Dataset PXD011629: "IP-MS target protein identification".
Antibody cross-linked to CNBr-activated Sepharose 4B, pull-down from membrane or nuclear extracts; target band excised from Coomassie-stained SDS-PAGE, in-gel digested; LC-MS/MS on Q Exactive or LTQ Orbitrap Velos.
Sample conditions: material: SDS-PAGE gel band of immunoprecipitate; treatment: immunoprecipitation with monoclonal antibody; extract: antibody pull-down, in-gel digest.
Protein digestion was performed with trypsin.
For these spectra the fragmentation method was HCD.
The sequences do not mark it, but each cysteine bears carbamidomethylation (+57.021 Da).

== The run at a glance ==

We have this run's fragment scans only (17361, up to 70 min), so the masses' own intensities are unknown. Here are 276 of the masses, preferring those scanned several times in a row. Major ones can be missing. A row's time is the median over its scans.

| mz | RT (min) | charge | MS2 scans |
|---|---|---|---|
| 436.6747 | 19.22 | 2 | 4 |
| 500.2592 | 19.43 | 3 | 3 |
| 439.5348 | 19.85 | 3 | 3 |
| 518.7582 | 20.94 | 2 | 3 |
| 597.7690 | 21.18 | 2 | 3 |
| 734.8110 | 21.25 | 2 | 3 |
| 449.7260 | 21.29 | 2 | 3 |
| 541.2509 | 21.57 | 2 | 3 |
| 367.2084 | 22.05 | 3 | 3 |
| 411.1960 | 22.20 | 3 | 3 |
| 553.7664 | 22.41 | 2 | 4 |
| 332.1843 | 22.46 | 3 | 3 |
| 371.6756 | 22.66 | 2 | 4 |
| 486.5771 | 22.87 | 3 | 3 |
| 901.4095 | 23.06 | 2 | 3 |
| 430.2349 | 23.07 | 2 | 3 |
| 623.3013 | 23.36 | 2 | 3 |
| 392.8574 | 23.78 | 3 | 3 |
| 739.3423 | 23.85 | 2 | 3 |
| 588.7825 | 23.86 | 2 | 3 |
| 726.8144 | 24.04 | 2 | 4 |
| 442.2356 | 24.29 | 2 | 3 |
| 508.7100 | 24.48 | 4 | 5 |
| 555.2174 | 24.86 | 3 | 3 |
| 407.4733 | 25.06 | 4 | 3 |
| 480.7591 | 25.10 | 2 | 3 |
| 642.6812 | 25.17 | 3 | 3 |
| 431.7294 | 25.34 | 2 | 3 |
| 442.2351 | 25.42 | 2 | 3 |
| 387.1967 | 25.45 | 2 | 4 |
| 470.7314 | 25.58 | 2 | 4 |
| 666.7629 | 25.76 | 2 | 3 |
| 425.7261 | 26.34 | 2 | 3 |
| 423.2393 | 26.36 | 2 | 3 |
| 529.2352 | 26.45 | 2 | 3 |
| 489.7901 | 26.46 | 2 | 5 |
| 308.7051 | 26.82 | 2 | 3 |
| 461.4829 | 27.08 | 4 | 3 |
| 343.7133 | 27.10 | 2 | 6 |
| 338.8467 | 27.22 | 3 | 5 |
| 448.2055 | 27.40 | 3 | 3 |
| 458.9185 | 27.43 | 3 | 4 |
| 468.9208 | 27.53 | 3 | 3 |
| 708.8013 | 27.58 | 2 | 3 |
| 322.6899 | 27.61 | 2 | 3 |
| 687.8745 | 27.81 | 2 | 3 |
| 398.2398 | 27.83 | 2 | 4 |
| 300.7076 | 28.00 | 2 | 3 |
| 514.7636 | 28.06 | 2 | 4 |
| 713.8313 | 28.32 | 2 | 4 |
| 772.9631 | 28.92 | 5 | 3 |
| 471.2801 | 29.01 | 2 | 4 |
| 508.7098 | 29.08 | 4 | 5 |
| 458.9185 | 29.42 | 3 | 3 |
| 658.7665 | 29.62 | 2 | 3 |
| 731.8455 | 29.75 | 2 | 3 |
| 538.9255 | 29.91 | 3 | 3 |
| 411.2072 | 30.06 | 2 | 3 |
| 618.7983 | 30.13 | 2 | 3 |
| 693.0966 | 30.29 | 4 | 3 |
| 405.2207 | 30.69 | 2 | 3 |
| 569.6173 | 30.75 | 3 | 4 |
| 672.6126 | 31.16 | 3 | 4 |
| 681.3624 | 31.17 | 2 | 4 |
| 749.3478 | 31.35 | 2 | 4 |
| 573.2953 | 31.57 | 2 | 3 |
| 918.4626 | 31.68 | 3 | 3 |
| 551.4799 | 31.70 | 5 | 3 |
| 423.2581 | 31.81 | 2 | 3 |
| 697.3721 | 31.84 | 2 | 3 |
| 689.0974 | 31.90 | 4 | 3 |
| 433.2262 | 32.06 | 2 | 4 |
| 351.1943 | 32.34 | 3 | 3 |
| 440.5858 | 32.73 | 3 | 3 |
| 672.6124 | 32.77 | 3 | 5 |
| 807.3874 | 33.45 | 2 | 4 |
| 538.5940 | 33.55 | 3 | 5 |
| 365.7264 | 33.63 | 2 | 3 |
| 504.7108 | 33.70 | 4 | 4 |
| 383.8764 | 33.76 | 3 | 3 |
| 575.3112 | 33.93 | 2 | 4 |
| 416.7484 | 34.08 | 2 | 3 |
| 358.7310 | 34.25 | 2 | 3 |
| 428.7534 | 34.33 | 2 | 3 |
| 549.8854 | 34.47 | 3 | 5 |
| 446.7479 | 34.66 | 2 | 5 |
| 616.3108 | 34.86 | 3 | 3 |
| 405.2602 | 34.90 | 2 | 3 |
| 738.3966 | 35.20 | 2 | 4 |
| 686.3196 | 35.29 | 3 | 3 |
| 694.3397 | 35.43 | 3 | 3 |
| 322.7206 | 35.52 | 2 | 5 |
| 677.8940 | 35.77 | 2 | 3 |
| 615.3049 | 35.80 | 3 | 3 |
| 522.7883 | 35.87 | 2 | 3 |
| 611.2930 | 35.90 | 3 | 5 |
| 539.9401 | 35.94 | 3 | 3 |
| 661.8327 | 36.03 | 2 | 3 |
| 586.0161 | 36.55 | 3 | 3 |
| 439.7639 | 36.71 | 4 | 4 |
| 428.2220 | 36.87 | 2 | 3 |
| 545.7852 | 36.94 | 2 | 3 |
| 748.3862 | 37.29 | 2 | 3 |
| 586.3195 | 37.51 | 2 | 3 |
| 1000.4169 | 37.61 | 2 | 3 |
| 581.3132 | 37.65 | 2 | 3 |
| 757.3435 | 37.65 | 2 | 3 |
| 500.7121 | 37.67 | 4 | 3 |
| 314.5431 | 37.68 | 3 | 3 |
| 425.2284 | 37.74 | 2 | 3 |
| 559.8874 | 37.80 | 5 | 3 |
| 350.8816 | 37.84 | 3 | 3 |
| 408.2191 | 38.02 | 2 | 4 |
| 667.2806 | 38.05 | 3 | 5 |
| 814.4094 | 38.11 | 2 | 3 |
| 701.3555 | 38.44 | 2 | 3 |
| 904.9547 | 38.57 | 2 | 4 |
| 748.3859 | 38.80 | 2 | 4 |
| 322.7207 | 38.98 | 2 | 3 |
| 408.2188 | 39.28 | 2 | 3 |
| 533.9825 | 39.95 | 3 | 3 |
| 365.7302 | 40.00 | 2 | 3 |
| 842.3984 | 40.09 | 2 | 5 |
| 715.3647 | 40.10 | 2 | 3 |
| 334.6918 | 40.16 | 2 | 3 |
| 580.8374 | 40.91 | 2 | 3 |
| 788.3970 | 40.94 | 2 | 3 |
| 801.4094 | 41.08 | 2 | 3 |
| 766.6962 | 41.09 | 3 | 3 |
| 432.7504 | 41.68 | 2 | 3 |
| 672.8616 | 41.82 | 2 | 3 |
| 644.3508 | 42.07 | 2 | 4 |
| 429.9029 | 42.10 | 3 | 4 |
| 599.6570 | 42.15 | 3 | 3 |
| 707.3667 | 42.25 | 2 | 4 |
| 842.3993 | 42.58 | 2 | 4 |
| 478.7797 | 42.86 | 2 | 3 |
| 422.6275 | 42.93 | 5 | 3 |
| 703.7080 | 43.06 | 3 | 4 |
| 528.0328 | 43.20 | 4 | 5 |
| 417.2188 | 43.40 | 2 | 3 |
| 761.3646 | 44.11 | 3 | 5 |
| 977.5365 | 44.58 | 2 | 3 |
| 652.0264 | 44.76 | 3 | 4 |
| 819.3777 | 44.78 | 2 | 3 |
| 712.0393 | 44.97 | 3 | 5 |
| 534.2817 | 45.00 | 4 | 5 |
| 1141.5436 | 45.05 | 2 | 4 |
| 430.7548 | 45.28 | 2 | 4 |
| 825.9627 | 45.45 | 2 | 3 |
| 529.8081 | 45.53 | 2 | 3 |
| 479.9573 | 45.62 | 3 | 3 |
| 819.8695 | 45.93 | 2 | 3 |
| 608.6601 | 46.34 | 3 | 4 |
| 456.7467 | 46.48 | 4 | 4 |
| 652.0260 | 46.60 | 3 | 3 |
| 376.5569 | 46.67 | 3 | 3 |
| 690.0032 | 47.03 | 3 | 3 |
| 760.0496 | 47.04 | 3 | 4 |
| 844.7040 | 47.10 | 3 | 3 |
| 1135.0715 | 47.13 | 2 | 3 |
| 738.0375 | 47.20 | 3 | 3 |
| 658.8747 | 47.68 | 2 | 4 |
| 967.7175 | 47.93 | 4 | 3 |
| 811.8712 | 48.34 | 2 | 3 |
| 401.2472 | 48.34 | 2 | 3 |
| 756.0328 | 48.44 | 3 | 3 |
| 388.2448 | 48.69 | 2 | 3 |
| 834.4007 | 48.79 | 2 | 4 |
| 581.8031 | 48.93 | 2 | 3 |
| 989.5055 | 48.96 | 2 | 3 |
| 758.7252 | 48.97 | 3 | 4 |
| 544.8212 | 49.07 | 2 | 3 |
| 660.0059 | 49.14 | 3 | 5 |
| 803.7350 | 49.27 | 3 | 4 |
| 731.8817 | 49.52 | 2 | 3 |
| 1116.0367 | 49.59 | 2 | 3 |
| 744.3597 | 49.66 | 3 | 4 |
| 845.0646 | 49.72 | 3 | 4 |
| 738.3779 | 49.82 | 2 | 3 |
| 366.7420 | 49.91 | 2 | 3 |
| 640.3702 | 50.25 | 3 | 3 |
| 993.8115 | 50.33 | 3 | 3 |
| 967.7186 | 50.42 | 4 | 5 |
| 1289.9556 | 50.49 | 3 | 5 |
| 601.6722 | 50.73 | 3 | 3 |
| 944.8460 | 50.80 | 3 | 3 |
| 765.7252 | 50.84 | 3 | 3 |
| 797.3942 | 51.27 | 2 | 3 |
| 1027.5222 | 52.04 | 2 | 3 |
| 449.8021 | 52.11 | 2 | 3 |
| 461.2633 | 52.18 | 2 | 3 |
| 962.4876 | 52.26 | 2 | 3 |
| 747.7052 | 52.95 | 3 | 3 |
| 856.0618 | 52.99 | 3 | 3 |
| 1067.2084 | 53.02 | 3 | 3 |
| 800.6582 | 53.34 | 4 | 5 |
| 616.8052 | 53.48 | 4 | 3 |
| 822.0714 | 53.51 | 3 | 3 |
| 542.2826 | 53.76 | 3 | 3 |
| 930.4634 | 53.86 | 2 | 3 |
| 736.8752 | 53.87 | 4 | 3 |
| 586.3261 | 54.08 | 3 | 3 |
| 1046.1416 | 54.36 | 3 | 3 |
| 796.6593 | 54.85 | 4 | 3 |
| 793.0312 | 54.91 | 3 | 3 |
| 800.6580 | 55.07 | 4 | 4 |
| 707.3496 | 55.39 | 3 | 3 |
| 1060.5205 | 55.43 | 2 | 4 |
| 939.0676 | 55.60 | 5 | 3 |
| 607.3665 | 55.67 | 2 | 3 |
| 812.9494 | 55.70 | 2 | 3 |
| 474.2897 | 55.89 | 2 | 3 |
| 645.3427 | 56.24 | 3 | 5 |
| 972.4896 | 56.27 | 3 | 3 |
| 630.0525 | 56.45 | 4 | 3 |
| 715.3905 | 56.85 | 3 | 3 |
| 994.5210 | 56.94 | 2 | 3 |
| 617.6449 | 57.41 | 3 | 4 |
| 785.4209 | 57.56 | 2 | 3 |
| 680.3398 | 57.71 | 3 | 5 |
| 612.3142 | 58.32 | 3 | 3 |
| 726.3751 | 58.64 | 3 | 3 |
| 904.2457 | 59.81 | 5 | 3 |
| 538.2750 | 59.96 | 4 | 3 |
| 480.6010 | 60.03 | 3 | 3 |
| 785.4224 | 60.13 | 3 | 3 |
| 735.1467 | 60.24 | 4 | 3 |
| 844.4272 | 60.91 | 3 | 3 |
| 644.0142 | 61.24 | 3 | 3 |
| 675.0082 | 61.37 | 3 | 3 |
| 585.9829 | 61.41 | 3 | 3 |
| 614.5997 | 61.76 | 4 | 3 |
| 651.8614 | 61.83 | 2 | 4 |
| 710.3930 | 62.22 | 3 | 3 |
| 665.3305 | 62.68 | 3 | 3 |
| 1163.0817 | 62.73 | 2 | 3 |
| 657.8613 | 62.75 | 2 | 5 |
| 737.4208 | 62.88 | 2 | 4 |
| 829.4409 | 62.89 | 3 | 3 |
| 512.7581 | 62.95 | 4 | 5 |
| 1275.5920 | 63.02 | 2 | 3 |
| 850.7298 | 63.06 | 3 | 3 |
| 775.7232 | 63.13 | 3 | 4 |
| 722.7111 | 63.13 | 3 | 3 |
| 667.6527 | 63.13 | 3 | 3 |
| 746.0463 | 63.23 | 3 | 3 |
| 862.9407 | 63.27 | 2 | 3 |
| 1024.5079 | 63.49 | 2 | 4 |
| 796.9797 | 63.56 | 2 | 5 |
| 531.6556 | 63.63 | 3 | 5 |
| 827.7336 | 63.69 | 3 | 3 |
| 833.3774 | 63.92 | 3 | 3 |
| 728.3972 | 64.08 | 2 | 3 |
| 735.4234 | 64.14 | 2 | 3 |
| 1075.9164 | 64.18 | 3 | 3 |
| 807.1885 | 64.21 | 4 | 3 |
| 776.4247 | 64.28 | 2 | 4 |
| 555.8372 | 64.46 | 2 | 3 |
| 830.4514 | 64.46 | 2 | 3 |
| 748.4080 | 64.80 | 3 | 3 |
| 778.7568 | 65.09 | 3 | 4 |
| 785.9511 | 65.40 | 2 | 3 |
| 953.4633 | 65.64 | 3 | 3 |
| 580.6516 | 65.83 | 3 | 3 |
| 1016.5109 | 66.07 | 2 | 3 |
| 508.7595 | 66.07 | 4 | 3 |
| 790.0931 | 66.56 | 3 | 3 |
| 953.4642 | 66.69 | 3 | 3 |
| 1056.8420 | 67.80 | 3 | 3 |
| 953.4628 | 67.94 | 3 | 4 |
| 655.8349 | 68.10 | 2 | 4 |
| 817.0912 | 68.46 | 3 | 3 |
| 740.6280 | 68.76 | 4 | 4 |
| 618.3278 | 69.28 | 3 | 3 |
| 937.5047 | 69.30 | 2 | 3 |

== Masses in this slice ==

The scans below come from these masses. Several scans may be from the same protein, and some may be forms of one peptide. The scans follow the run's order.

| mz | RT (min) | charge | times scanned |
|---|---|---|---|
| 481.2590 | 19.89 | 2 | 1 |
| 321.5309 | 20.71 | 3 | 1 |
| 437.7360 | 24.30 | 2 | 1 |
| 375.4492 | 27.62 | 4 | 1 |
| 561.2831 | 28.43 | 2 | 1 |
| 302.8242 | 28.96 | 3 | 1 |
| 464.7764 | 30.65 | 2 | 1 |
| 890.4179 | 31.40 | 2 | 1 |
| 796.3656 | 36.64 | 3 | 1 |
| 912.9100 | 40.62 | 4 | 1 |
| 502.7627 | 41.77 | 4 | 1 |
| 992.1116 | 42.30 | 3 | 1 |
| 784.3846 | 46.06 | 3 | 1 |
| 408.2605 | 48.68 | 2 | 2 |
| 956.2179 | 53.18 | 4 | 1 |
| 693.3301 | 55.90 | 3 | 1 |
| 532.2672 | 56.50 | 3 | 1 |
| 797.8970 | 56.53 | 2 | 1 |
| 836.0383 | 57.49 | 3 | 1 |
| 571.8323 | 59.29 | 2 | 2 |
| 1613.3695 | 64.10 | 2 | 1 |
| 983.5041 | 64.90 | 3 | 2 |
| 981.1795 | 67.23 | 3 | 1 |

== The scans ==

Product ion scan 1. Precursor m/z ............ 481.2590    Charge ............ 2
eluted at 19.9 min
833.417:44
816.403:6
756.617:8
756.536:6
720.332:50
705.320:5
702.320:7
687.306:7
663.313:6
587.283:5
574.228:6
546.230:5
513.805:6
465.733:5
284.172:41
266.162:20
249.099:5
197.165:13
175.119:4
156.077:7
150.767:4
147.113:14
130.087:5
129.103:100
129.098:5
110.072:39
Peptide: no confident match

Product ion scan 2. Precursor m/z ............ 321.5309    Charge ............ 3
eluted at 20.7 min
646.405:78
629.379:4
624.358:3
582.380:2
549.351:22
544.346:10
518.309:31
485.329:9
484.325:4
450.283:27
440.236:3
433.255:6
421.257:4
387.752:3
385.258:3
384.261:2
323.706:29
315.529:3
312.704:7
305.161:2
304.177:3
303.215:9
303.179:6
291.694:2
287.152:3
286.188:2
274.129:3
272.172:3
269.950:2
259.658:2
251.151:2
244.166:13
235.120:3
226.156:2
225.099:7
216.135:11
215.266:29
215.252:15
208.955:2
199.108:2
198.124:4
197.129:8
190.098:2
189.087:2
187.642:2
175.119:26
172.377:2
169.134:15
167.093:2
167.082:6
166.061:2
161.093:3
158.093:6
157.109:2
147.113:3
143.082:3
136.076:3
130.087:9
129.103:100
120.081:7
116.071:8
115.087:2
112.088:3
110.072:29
Peptide: TSKPVFRK
Confidence: 99%
From: Transmembrane protein 126A (TMEM126A, Q9H061, Homo sapiens)
Annotation:
112.088  imm R-NH3
120.081  imm F
129.103  y1-H2O
130.087  y1-NH3
147.113  y1
161.093  a2
189.087  b2
199.108  b4-NH3^2+
286.188  y2-NH3
303.215  y2
315.529  prec-H2O^3+
323.706  y5^2+
387.752  y6^2+
433.255  y3-NH3
450.283  y3
549.351  y4
629.379  y5-NH3
646.405  y5

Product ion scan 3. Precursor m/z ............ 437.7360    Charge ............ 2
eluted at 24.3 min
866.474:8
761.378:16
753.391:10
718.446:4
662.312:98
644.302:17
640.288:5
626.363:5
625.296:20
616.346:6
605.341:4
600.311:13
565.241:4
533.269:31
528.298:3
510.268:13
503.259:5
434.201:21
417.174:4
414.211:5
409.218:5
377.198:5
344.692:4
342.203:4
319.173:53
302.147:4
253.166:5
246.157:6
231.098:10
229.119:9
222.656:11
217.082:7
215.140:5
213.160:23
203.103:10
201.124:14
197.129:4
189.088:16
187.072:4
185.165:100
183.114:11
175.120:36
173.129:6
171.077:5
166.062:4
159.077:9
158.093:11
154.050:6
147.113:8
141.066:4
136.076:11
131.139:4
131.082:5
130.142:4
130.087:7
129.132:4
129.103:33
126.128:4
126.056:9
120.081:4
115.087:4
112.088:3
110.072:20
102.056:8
Peptide: LVEVDSGR
Confidence: 99%
From: Lamin-B1 (LMNB1, P20700, Homo sapiens)
Annotation:
102.056  imm E
112.088  imm R-NH3
158.093  y1-NH3
175.120  y1
185.165  a2
201.124  internal VE-CO
213.160  b2
229.119  internal VE
302.147  y3-NH3
319.173  y3
342.203  b3
417.174  y4-NH3
434.201  y4
533.269  y5
644.302  y6-H2O
662.312  y6
761.378  y7

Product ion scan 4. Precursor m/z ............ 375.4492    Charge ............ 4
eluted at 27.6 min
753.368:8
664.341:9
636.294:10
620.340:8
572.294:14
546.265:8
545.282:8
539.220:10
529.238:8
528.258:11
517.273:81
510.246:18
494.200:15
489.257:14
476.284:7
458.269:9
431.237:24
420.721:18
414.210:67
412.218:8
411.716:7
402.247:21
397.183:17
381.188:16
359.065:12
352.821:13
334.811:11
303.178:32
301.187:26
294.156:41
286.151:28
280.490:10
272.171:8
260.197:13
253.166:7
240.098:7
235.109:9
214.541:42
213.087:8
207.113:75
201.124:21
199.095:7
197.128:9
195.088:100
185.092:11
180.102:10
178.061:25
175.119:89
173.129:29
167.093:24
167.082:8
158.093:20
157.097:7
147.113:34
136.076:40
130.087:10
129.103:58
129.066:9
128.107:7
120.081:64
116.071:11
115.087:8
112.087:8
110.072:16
Peptide: GHVSFKPSLDQQR
Confidence: 99%
From: Inter-alpha-trypsin inhibitor heavy chain H3 (ITIH3, Q06033, Homo sapiens)
Annotation:
110.072  imm H
112.087  imm R-NH3
120.081  imm F
157.097  internal PS-CO
158.093  y1-NH3
167.082  internal PS-H2O
167.093  a2
173.129  internal SL-CO
175.119  y1
185.092  internal PS
195.088  b2
201.124  internal SL
207.113  internal SF-CO
235.109  internal SF
286.151  y2-NH3
294.156  b3
303.178  y2
381.188  b4
411.716  b8-H2O^2+
412.218  b8-H2O^2+ M+1
414.210  y3-NH3
420.721  b8^2+
431.237  y3
510.246  b5-H2O
528.258  b5
529.238  y4-NH3
546.265  y4

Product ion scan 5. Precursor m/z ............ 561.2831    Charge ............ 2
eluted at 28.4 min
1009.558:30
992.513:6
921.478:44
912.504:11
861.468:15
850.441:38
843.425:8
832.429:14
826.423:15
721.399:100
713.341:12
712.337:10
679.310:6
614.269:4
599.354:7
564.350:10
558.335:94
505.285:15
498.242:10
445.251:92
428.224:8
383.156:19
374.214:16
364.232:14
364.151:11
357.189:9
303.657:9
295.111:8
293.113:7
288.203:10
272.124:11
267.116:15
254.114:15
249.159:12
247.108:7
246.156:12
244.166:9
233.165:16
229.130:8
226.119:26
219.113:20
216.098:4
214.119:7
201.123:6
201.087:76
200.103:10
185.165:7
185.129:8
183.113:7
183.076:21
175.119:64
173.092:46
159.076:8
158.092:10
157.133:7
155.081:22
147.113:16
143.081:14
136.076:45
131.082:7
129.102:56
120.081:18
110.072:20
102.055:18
Peptide: EAAEYIAQAR
Confidence: 99%
From: Peroxisomal biogenesis factor 3 (PEX3, P56589, Homo sapiens)
Annotation:
102.055  a1
136.076  imm Y
143.081  internal AA
157.133  internal IA-CO
158.092  y1-NH3
173.092  a2
175.119  y1
183.076  b2-H2O
185.129  internal IA
200.103  internal AQ
201.087  b2
229.130  y2-NH3
246.156  y2
254.114  b3-H2O
272.124  b3
293.113  internal EY
357.189  y3-NH3
364.151  internal AEY
374.214  y3
383.156  b4-H2O
428.224  y4-NH3
445.251  y4
558.335  y5
721.399  y6
832.429  y7-H2O
850.441  y7
921.478  y8
992.513  y9

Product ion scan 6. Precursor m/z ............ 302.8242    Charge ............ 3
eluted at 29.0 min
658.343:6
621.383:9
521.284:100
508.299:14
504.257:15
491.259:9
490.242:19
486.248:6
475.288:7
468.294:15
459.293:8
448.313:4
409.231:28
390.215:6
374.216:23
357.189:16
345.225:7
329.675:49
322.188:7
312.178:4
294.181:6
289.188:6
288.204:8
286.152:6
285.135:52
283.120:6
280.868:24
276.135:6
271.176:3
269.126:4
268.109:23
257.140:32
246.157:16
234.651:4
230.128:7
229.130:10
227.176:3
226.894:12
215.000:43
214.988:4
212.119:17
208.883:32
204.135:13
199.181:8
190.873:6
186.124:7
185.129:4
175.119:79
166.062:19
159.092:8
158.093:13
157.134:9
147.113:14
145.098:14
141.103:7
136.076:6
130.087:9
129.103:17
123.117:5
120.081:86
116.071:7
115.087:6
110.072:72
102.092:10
Peptide: TFHFQAR
Confidence: 99%
From: Oxysterol-binding protein-related protein 9 (OSBPL9, Q96SU4, Homo sapiens)
Annotation:
110.072  imm H
120.081  imm F
158.093  y1-NH3
175.119  y1
229.130  y2-NH3
246.157  y2
257.140  internal FH-CO
276.135  internal FQ
285.135  internal FH
329.675  y5^2+
357.189  y3-NH3
374.216  y3
504.257  y4-NH3
521.284  y4
658.343  y5

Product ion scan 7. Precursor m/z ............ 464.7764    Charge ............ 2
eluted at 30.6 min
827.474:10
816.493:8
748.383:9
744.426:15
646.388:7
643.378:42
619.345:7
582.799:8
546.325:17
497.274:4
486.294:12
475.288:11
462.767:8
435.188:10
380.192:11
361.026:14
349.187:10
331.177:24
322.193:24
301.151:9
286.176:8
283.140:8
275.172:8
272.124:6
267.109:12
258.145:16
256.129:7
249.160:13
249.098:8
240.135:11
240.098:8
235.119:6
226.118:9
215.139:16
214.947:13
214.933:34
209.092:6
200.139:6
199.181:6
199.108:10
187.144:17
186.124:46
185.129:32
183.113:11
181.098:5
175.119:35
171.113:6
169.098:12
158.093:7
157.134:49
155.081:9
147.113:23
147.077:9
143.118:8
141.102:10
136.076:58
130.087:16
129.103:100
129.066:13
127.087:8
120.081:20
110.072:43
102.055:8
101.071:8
Peptide: ALTPASLQK
Confidence: 99%
From: Anaphase-promoting complex subunit 5 (ANAPC5, Q9UJX4, Homo sapiens)
Annotation:
101.071  imm Q
129.103  y1-H2O
130.087  y1-NH3
147.113  y1
157.134  a2
185.129  b2
256.129  internal PAS
258.145  y2-NH3
275.172  y2
286.176  b3
322.193  y6^2+
475.288  y4
497.274  internal PASLQ
546.325  y5
643.378  y6
744.426  y7

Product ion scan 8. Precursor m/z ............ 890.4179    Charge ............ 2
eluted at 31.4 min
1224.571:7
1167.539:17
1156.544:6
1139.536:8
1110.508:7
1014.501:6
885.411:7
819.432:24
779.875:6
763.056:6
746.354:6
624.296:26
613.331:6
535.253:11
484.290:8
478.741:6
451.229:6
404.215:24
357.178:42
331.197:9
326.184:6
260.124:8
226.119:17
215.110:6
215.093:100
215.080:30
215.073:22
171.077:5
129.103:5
Peptide: SKSTYGSGFFHM[Oxidation]RMK
Confidence: 35%
Other possibilities: SKSTYGSGFFHMRM[Oxidation]K (25%)
From: Xyloglucan endotransglucosylase/hydrolase (LOC100284097, K7V8Z6, Zea mays), if the peptide is right
Annotation for the leading candidate:
129.103  y1-H2O
404.215  b4
535.253  y8^2+
624.296  b6
1156.544  y9

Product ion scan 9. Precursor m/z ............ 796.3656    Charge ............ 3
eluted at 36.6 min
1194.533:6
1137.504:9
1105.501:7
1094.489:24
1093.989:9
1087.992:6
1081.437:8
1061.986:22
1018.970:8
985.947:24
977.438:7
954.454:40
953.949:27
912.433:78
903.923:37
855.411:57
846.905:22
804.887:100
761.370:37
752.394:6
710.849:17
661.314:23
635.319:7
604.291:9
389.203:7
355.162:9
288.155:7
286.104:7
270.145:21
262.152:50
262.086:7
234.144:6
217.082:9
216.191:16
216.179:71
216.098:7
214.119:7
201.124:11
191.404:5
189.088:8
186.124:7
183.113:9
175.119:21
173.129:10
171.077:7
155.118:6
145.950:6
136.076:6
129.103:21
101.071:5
Peptide: LSSEM[Oxidation]NTSTVNSAREELMESR
Confidence: 99%
From: Lamin-B1 (LMNB1, P20700, Homo sapiens)
Annotation:
171.077  internal TS-H2O
173.129  a2
175.119  y1
183.113  b2-H2O
186.124  internal VN-CO
189.088  internal TS
201.124  b2
214.119  internal VN
216.098  internal NT
217.082  internal SE
262.086  internal M[Oxidation]N
262.152  y2
270.145  b3-H2O
288.155  b3
389.203  internal TSTV
604.291  y10^2+
635.319  y5
661.314  y11^2+
710.849  y12^2+
761.370  y13^2+
804.887  y14^2+
846.905  y15-NH3^2+
855.411  y15^2+
903.923  y16-NH3^2+
912.433  y16^2+
953.949  y17-CH4SO^2+
954.454  y17-CH4SO^2+ M+1
977.438  y17-NH3^2+
985.947  y17^2+
1061.986  y19-CH4SO^2+
1093.989  y19^2+
1105.501  y20-CH4SO^2+
1137.504  y20^2+

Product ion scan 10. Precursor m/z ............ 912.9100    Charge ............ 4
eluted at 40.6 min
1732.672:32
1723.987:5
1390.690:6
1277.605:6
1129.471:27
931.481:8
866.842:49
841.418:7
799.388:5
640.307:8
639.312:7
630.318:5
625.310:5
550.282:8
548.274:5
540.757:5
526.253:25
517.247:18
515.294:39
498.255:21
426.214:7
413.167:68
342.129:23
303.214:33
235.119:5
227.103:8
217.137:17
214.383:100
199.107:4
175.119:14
Peptide: MLPHAPGVQM[Oxidation]QAIPEDAIPEESGDEDEDDPDKR isolated at M+1
Confidence: 85%
From: Histone deacetylase 1 (HDAC1, Q13547, Homo sapiens)
Annotation:
175.119  y1
199.107  internal PE-CO
217.137  a2
227.103  internal PE
235.119  internal PH
303.214  y2
342.129  internal PED
413.167  internal PEDA
515.294  y4
526.253  internal PEDAI
550.282  b5
630.318  y5
639.312  b12^2+
866.842  y15^2+
931.481  b9
1129.471  y20^2+
1277.605  b12
1390.690  b13
1732.672  y15

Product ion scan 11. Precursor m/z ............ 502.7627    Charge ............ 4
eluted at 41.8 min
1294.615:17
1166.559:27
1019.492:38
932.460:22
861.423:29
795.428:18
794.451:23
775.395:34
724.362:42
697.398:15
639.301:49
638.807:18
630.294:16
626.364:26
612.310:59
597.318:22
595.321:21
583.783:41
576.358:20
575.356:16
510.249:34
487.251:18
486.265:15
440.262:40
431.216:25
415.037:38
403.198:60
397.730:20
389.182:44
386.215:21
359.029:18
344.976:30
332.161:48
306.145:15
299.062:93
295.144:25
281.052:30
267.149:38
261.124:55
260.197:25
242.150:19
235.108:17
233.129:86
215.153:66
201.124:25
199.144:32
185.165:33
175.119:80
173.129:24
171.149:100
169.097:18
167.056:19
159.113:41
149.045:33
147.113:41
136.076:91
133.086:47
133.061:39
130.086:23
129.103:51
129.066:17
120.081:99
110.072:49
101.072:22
Peptide: VVPYAAIQFSAHEEYKR
Confidence: 99%
From: Mitochondrial coenzyme A transporter SLC25A42 (SLC25A42, Q86VD7, Homo sapiens)
Annotation:
101.072  imm Q
110.072  imm H
120.081  imm F
136.076  imm Y
171.149  a2
175.119  y1
199.144  b2
306.145  internal YAA
332.161  internal PYA
403.198  internal PYAA
431.216  y6^2+
510.249  y8^2+
583.783  y9^2+
595.321  y4
638.807  y10-H2O^2+
639.301  y10-NH3^2+
724.362  y5
775.395  y13^2+
861.423  y6
932.460  y7
1019.492  y8
1166.559  y9
1294.615  y10

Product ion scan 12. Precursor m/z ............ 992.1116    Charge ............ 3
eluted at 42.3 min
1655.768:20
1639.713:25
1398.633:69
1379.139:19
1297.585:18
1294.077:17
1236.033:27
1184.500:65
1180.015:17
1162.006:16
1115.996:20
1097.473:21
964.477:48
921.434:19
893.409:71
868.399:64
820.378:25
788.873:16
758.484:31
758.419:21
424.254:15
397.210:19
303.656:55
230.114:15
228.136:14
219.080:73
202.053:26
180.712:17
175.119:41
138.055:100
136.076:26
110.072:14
Peptide: AM[Oxidation]LGVQEEDGSWSAVTLSNDHNAQNER
Confidence: 90%
From: [Pyruvate dehydrogenase [acetyl-transferring]]-phosphatase 1, mitochondrial (PDP1, Q9P0J1, Homo sapiens)
Annotation:
110.072  imm H
175.119  y1
219.080  b2
228.136  internal VQ
424.254  b5-CH4SO
868.399  y7
921.434  y16^2+
1097.473  y9
1180.015  y21^2+
1184.500  y10
1297.585  y11
1398.633  y12
1655.768  y15

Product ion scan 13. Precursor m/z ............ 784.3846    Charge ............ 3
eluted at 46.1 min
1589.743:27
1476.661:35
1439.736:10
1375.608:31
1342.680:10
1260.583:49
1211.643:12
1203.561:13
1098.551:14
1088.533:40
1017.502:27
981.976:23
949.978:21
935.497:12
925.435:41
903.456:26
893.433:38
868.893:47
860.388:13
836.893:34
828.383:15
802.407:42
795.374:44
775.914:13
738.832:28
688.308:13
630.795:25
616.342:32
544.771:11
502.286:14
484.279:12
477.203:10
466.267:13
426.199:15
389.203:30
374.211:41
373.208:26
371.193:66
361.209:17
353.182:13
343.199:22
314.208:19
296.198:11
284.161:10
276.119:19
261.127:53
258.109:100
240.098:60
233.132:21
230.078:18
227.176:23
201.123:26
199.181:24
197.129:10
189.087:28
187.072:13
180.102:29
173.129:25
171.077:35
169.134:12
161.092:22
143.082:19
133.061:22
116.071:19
Peptide: STSIVIM[Dioxidation]LTDGDANVGESRPEK
Confidence: 20%
Other possibilities: STSIIVM[Dioxidation]LTDGDANVGESRPEK (20%)
From: Inter-alpha-trypsin inhibitor heavy chain H3 (ITIH3, Q06033, Homo sapiens), if the peptide is right
Annotation for the leading candidate:
161.092  a2
171.077  b2-H2O
189.087  b2
258.109  b3-H2O
276.119  b3
361.209  a4
371.193  b4-H2O
373.208  y3
389.203  b4
616.342  y5
802.407  y7
981.976  y18^2+
1589.743  b16-NH3

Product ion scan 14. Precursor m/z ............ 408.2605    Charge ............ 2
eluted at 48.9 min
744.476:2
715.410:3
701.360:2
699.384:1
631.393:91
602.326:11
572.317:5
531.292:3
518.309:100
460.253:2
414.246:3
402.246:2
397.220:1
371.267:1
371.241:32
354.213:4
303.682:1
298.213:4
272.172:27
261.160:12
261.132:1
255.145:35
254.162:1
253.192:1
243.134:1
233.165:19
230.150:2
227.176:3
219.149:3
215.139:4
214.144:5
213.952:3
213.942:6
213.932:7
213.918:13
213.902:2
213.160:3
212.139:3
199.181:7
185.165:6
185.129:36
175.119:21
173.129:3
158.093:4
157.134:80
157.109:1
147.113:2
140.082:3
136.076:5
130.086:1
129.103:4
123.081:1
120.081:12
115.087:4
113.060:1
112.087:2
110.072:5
Peptide: AILFVPR
Confidence: 50%
Other possibilities: ALLFVPR (50%)
From: Heat shock protein HSP 90-alpha (HSP90AA1, P07900, Homo sapiens) (or a close relative)
Annotation for the leading candidate:
112.087  imm R-NH3
120.081  imm F
157.109  y1-H2O
157.134  a2
158.093  y1-NH3
175.119  y1
185.129  b2
199.181  internal IL-CO
227.176  internal IL
233.165  internal LF-CO
254.162  y2-H2O
255.145  y2-NH3
261.160  internal LF
272.172  y2
298.213  b3
354.213  y3-NH3
371.241  y3
518.309  y4
631.393  y5
744.476  y6

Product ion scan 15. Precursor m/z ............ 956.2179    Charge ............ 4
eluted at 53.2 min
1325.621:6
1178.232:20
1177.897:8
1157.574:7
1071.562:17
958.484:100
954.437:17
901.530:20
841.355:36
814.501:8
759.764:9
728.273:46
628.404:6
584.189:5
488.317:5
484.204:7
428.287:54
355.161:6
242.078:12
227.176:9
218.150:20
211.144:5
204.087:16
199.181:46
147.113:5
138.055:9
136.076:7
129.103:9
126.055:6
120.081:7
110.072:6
Peptide: LLDNM[Oxidation]AEFFRPTEQDLQHGNSM[Oxidation]NSLSSVSLPLAK
Confidence: 60%
From: Peroxisomal biogenesis factor 3 (PEX3, P56589, Homo sapiens), if the peptide is right
Annotation:
110.072  imm H
120.081  imm F
129.103  y1-H2O
147.113  y1
199.181  a2
218.150  y2
227.176  b2
428.287  y4
628.404  y6
814.501  y8
901.530  y9

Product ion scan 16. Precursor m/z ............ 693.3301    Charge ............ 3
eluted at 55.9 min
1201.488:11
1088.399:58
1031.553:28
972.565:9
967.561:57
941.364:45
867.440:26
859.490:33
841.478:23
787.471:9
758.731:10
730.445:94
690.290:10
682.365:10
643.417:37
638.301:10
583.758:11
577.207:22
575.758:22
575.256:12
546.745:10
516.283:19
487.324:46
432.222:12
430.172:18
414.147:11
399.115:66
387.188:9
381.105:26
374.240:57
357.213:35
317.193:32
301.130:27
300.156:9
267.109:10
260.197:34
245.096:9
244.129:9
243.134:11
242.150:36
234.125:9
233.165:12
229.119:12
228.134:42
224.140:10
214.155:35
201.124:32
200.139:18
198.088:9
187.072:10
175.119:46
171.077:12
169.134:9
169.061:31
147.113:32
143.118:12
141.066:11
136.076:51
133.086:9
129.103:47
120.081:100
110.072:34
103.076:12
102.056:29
Peptide: no confident match

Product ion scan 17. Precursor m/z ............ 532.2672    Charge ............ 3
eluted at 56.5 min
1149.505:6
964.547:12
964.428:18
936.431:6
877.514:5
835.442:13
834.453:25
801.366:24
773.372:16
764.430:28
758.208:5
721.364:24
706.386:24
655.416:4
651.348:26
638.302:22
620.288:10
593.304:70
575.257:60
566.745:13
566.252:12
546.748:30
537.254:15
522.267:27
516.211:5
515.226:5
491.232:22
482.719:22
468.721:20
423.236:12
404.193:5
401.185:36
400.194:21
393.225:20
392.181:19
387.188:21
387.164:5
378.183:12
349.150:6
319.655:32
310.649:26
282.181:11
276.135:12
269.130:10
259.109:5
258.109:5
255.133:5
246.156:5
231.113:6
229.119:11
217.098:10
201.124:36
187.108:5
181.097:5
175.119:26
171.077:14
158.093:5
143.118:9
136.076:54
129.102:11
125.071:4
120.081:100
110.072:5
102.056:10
Peptide: QFQELNELAEFAR
Confidence: 99%
From: Calcium release-activated calcium channel protein 1 (ORAI1, Q96D31, Homo sapiens)
Annotation:
102.056  imm E
120.081  imm F
158.093  y1-NH3
175.119  y1
246.156  y2
259.109  b2-NH3
276.135  b2
387.164  b3-NH3
393.225  y3
404.193  b3
515.226  b4-H2O
516.211  b4-NH3
522.267  y4
593.304  y5
706.386  y6
Probably mixed in: VSILLDFTR, charge 2, m/z 532.31; its peaks: b2 187.108, y3 423.236, y5 651.348, y6 764.430, y7 877.514, y8 964.547

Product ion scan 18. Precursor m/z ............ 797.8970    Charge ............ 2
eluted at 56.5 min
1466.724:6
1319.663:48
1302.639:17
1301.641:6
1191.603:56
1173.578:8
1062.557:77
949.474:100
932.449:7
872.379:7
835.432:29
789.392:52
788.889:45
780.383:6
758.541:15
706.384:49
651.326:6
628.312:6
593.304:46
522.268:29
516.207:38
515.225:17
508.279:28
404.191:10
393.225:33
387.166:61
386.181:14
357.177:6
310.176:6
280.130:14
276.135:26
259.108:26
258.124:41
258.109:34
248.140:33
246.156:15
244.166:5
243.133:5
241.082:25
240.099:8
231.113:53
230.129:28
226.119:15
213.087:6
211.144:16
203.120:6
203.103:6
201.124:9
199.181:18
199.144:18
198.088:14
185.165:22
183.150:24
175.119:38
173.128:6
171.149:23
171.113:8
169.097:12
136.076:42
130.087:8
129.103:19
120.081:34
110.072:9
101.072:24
The same neutral mass as scan 17, at another charge and at about the same time. The peaks in common include that scan's b2, b3, y1, y2, y3, y4, y5 and y6.
Peptide: QFQELNELAEFAR
Confidence: 99%
From: Calcium release-activated calcium channel protein 1 (ORAI1, Q96D31, Homo sapiens)
Annotation:
101.072  a1
120.081  imm F
175.119  y1
240.099  internal QE-H2O
243.133  internal EL
246.156  y2
248.140  a2
258.109  internal QE
258.124  b2-H2O
259.108  b2-NH3
276.135  b2
357.177  internal ELN
386.181  b3-H2O
387.166  b3-NH3
393.225  y3
404.191  b3
515.225  b4-H2O
516.207  b4-NH3
522.268  y4
593.304  y5
628.312  b5-H2O
651.326  y11-H2O^2+
706.384  y6
788.889  prec-H2O^2+
789.392  prec-H2O^2+ M+1
835.432  y7
872.379  b7-NH3
932.449  y8-NH3
949.474  y8
1062.557  y9
1191.603  y10
1301.641  y11-H2O
1302.639  y11-NH3
1319.663  y11
1466.724  y12

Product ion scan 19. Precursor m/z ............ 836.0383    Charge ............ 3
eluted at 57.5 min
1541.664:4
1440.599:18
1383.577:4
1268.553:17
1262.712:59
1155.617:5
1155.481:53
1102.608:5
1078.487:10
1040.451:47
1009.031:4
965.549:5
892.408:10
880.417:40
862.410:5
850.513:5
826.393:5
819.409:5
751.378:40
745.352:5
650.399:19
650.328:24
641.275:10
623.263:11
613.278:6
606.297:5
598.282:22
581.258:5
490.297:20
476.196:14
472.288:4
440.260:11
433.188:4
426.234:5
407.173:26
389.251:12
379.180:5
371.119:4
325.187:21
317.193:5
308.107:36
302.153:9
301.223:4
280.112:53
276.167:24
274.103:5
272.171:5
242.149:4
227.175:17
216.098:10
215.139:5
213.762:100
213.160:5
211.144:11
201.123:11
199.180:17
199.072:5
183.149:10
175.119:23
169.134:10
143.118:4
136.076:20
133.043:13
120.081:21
Peptide: CFVSFPLNTGDLDCETCTITR
Confidence: 99%
From: Transmembrane protein 126A (TMEM126A, Q9H061, Homo sapiens)
Annotation:
120.081  imm F
133.043  a1
175.119  y1
183.149  internal PL-CO
211.144  internal PL
215.139  internal TI
216.098  internal NT
274.103  internal TGD
276.167  y2
280.112  a2
308.107  b2
325.187  internal PLN
379.180  a3
389.251  y3
407.173  b3
426.234  internal PLNT
472.288  y4-H2O
476.196  b4-H2O
490.297  y4
598.282  internal PLNTGD
613.278  a5
623.263  b5-H2O
641.275  b5
650.328  y5
751.378  y6
862.410  y7-H2O
880.417  y7
1040.451  y8
1155.481  y9
1268.553  y10
1383.577  y11
1440.599  y12
1541.664  y13

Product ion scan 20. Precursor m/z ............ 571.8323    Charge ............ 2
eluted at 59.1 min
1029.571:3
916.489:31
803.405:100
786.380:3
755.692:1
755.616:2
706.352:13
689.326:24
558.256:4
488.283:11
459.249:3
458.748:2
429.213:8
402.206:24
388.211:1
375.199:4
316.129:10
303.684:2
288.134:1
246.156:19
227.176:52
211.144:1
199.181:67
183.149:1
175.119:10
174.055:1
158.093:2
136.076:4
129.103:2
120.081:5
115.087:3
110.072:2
Peptide: unassigned

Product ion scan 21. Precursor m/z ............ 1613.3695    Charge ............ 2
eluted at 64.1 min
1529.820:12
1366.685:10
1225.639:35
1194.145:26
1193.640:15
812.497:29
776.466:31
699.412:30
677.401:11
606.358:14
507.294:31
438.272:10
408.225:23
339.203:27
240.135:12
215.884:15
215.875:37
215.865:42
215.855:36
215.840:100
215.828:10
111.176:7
Peptide: VAPAPAAVVPPTGPGM[Oxidation]APVPTGVFTDIPISNIR
Confidence: 60%
From: Dihydrolipoyllysine-residue acetyltransferase component of pyruvate dehydrogenase complex, mitochondrial (DLAT, P10515, Homo sapiens), if the peptide is right
Annotation:
240.135  internal APA
339.203  b4
408.225  internal PAPAA
438.272  internal PAAVV
507.294  b6
677.401  b8
699.412  y6
776.466  b9
812.497  y7
1193.640  y24-CH4SO^2+
1194.145  y24-CH4SO^2+ M+1
1225.639  y24^2+
1529.820  y14

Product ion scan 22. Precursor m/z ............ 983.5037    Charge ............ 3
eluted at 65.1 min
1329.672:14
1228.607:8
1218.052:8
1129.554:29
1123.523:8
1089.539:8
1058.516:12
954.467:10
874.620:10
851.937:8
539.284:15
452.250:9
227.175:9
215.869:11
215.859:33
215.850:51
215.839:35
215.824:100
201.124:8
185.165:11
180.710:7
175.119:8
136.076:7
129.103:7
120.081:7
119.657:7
Peptide: unknown

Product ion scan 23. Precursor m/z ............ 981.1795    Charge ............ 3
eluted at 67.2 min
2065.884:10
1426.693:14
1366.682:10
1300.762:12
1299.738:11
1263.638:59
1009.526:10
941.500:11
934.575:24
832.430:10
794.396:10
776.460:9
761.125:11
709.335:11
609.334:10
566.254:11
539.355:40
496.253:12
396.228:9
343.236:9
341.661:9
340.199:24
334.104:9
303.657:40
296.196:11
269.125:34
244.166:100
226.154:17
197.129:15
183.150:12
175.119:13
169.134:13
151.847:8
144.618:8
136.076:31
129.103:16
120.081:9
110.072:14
Peptide: not identified

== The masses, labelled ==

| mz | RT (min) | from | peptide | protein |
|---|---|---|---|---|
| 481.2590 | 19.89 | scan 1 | unassigned | - |
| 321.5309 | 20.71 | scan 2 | TSKPVFRK | TMEM126A |
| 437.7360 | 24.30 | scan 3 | LVEVDSGR | LMNB1 |
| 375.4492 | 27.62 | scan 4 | GHVSFKPSLDQQR | ITIH3 |
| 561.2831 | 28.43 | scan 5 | EAAEYIAQAR | PEX3 |
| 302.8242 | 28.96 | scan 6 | TFHFQAR | OSBPL9 |
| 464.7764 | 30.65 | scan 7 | ALTPASLQK | ANAPC5 |
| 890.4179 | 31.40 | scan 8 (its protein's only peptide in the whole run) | SKSTYGSGFFHM[Oxidation]RMK (only a guess) | Xyloglucan endotransglucosylase/hydrolase (K7V8Z6), if the peptide is right (rests on one peptide) |
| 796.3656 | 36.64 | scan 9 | LSSEM[Oxidation]NTSTVNSAREELMESR | LMNB1 |
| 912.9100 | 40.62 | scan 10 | MLPHAPGVQM[Oxidation]QAIPEDAIPEESGDEDEDDPDKR isolated at M+1 | HDAC1 |
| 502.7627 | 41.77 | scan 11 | VVPYAAIQFSAHEEYKR | SLC25A42 |
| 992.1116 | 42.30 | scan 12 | AM[Oxidation]LGVQEEDGSWSAVTLSNDHNAQNER | PDP1 |
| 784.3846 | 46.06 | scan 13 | STSIVIM[Dioxidation]LTDGDANVGESRPEK (only a guess) | ITIH3, if the peptide is right |
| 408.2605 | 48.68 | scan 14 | AILFVPR (I or L uncertain) | HSP90AA1 (or a close relative) |
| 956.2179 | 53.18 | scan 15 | LLDNM[Oxidation]AEFFRPTEQDLQHGNSM[Oxidation]NSLSSVSLPLAK (uncertain) | PEX3, if the peptide is right |
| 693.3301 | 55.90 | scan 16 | unassigned | - |
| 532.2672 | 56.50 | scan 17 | QFQELNELAEFAR | ORAI1 |
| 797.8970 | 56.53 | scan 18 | QFQELNELAEFAR | ORAI1 |
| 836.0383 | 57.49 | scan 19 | CFVSFPLNTGDLDCETCTITR | TMEM126A |
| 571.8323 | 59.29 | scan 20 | unassigned | - |
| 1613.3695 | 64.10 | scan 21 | VAPAPAAVVPPTGPGM[Oxidation]APVPTGVFTDIPISNIR (uncertain) | DLAT, if the peptide is right |
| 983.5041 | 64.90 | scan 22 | unassigned | - |
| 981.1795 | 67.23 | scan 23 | unassigned | - |

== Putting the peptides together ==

- Scans 2 and 19: 2 peptides of Transmembrane protein 126A (TMEM126A, Q9H061, Homo sapiens). These scans cover residues 85-105 and 151-158 of its 195 residues.
- Scans 3 and 9: 2 peptides of Lamin-B1 (LMNB1, P20700, Homo sapiens). These scans cover residues 227-234 and 277-297 of its 586 residues.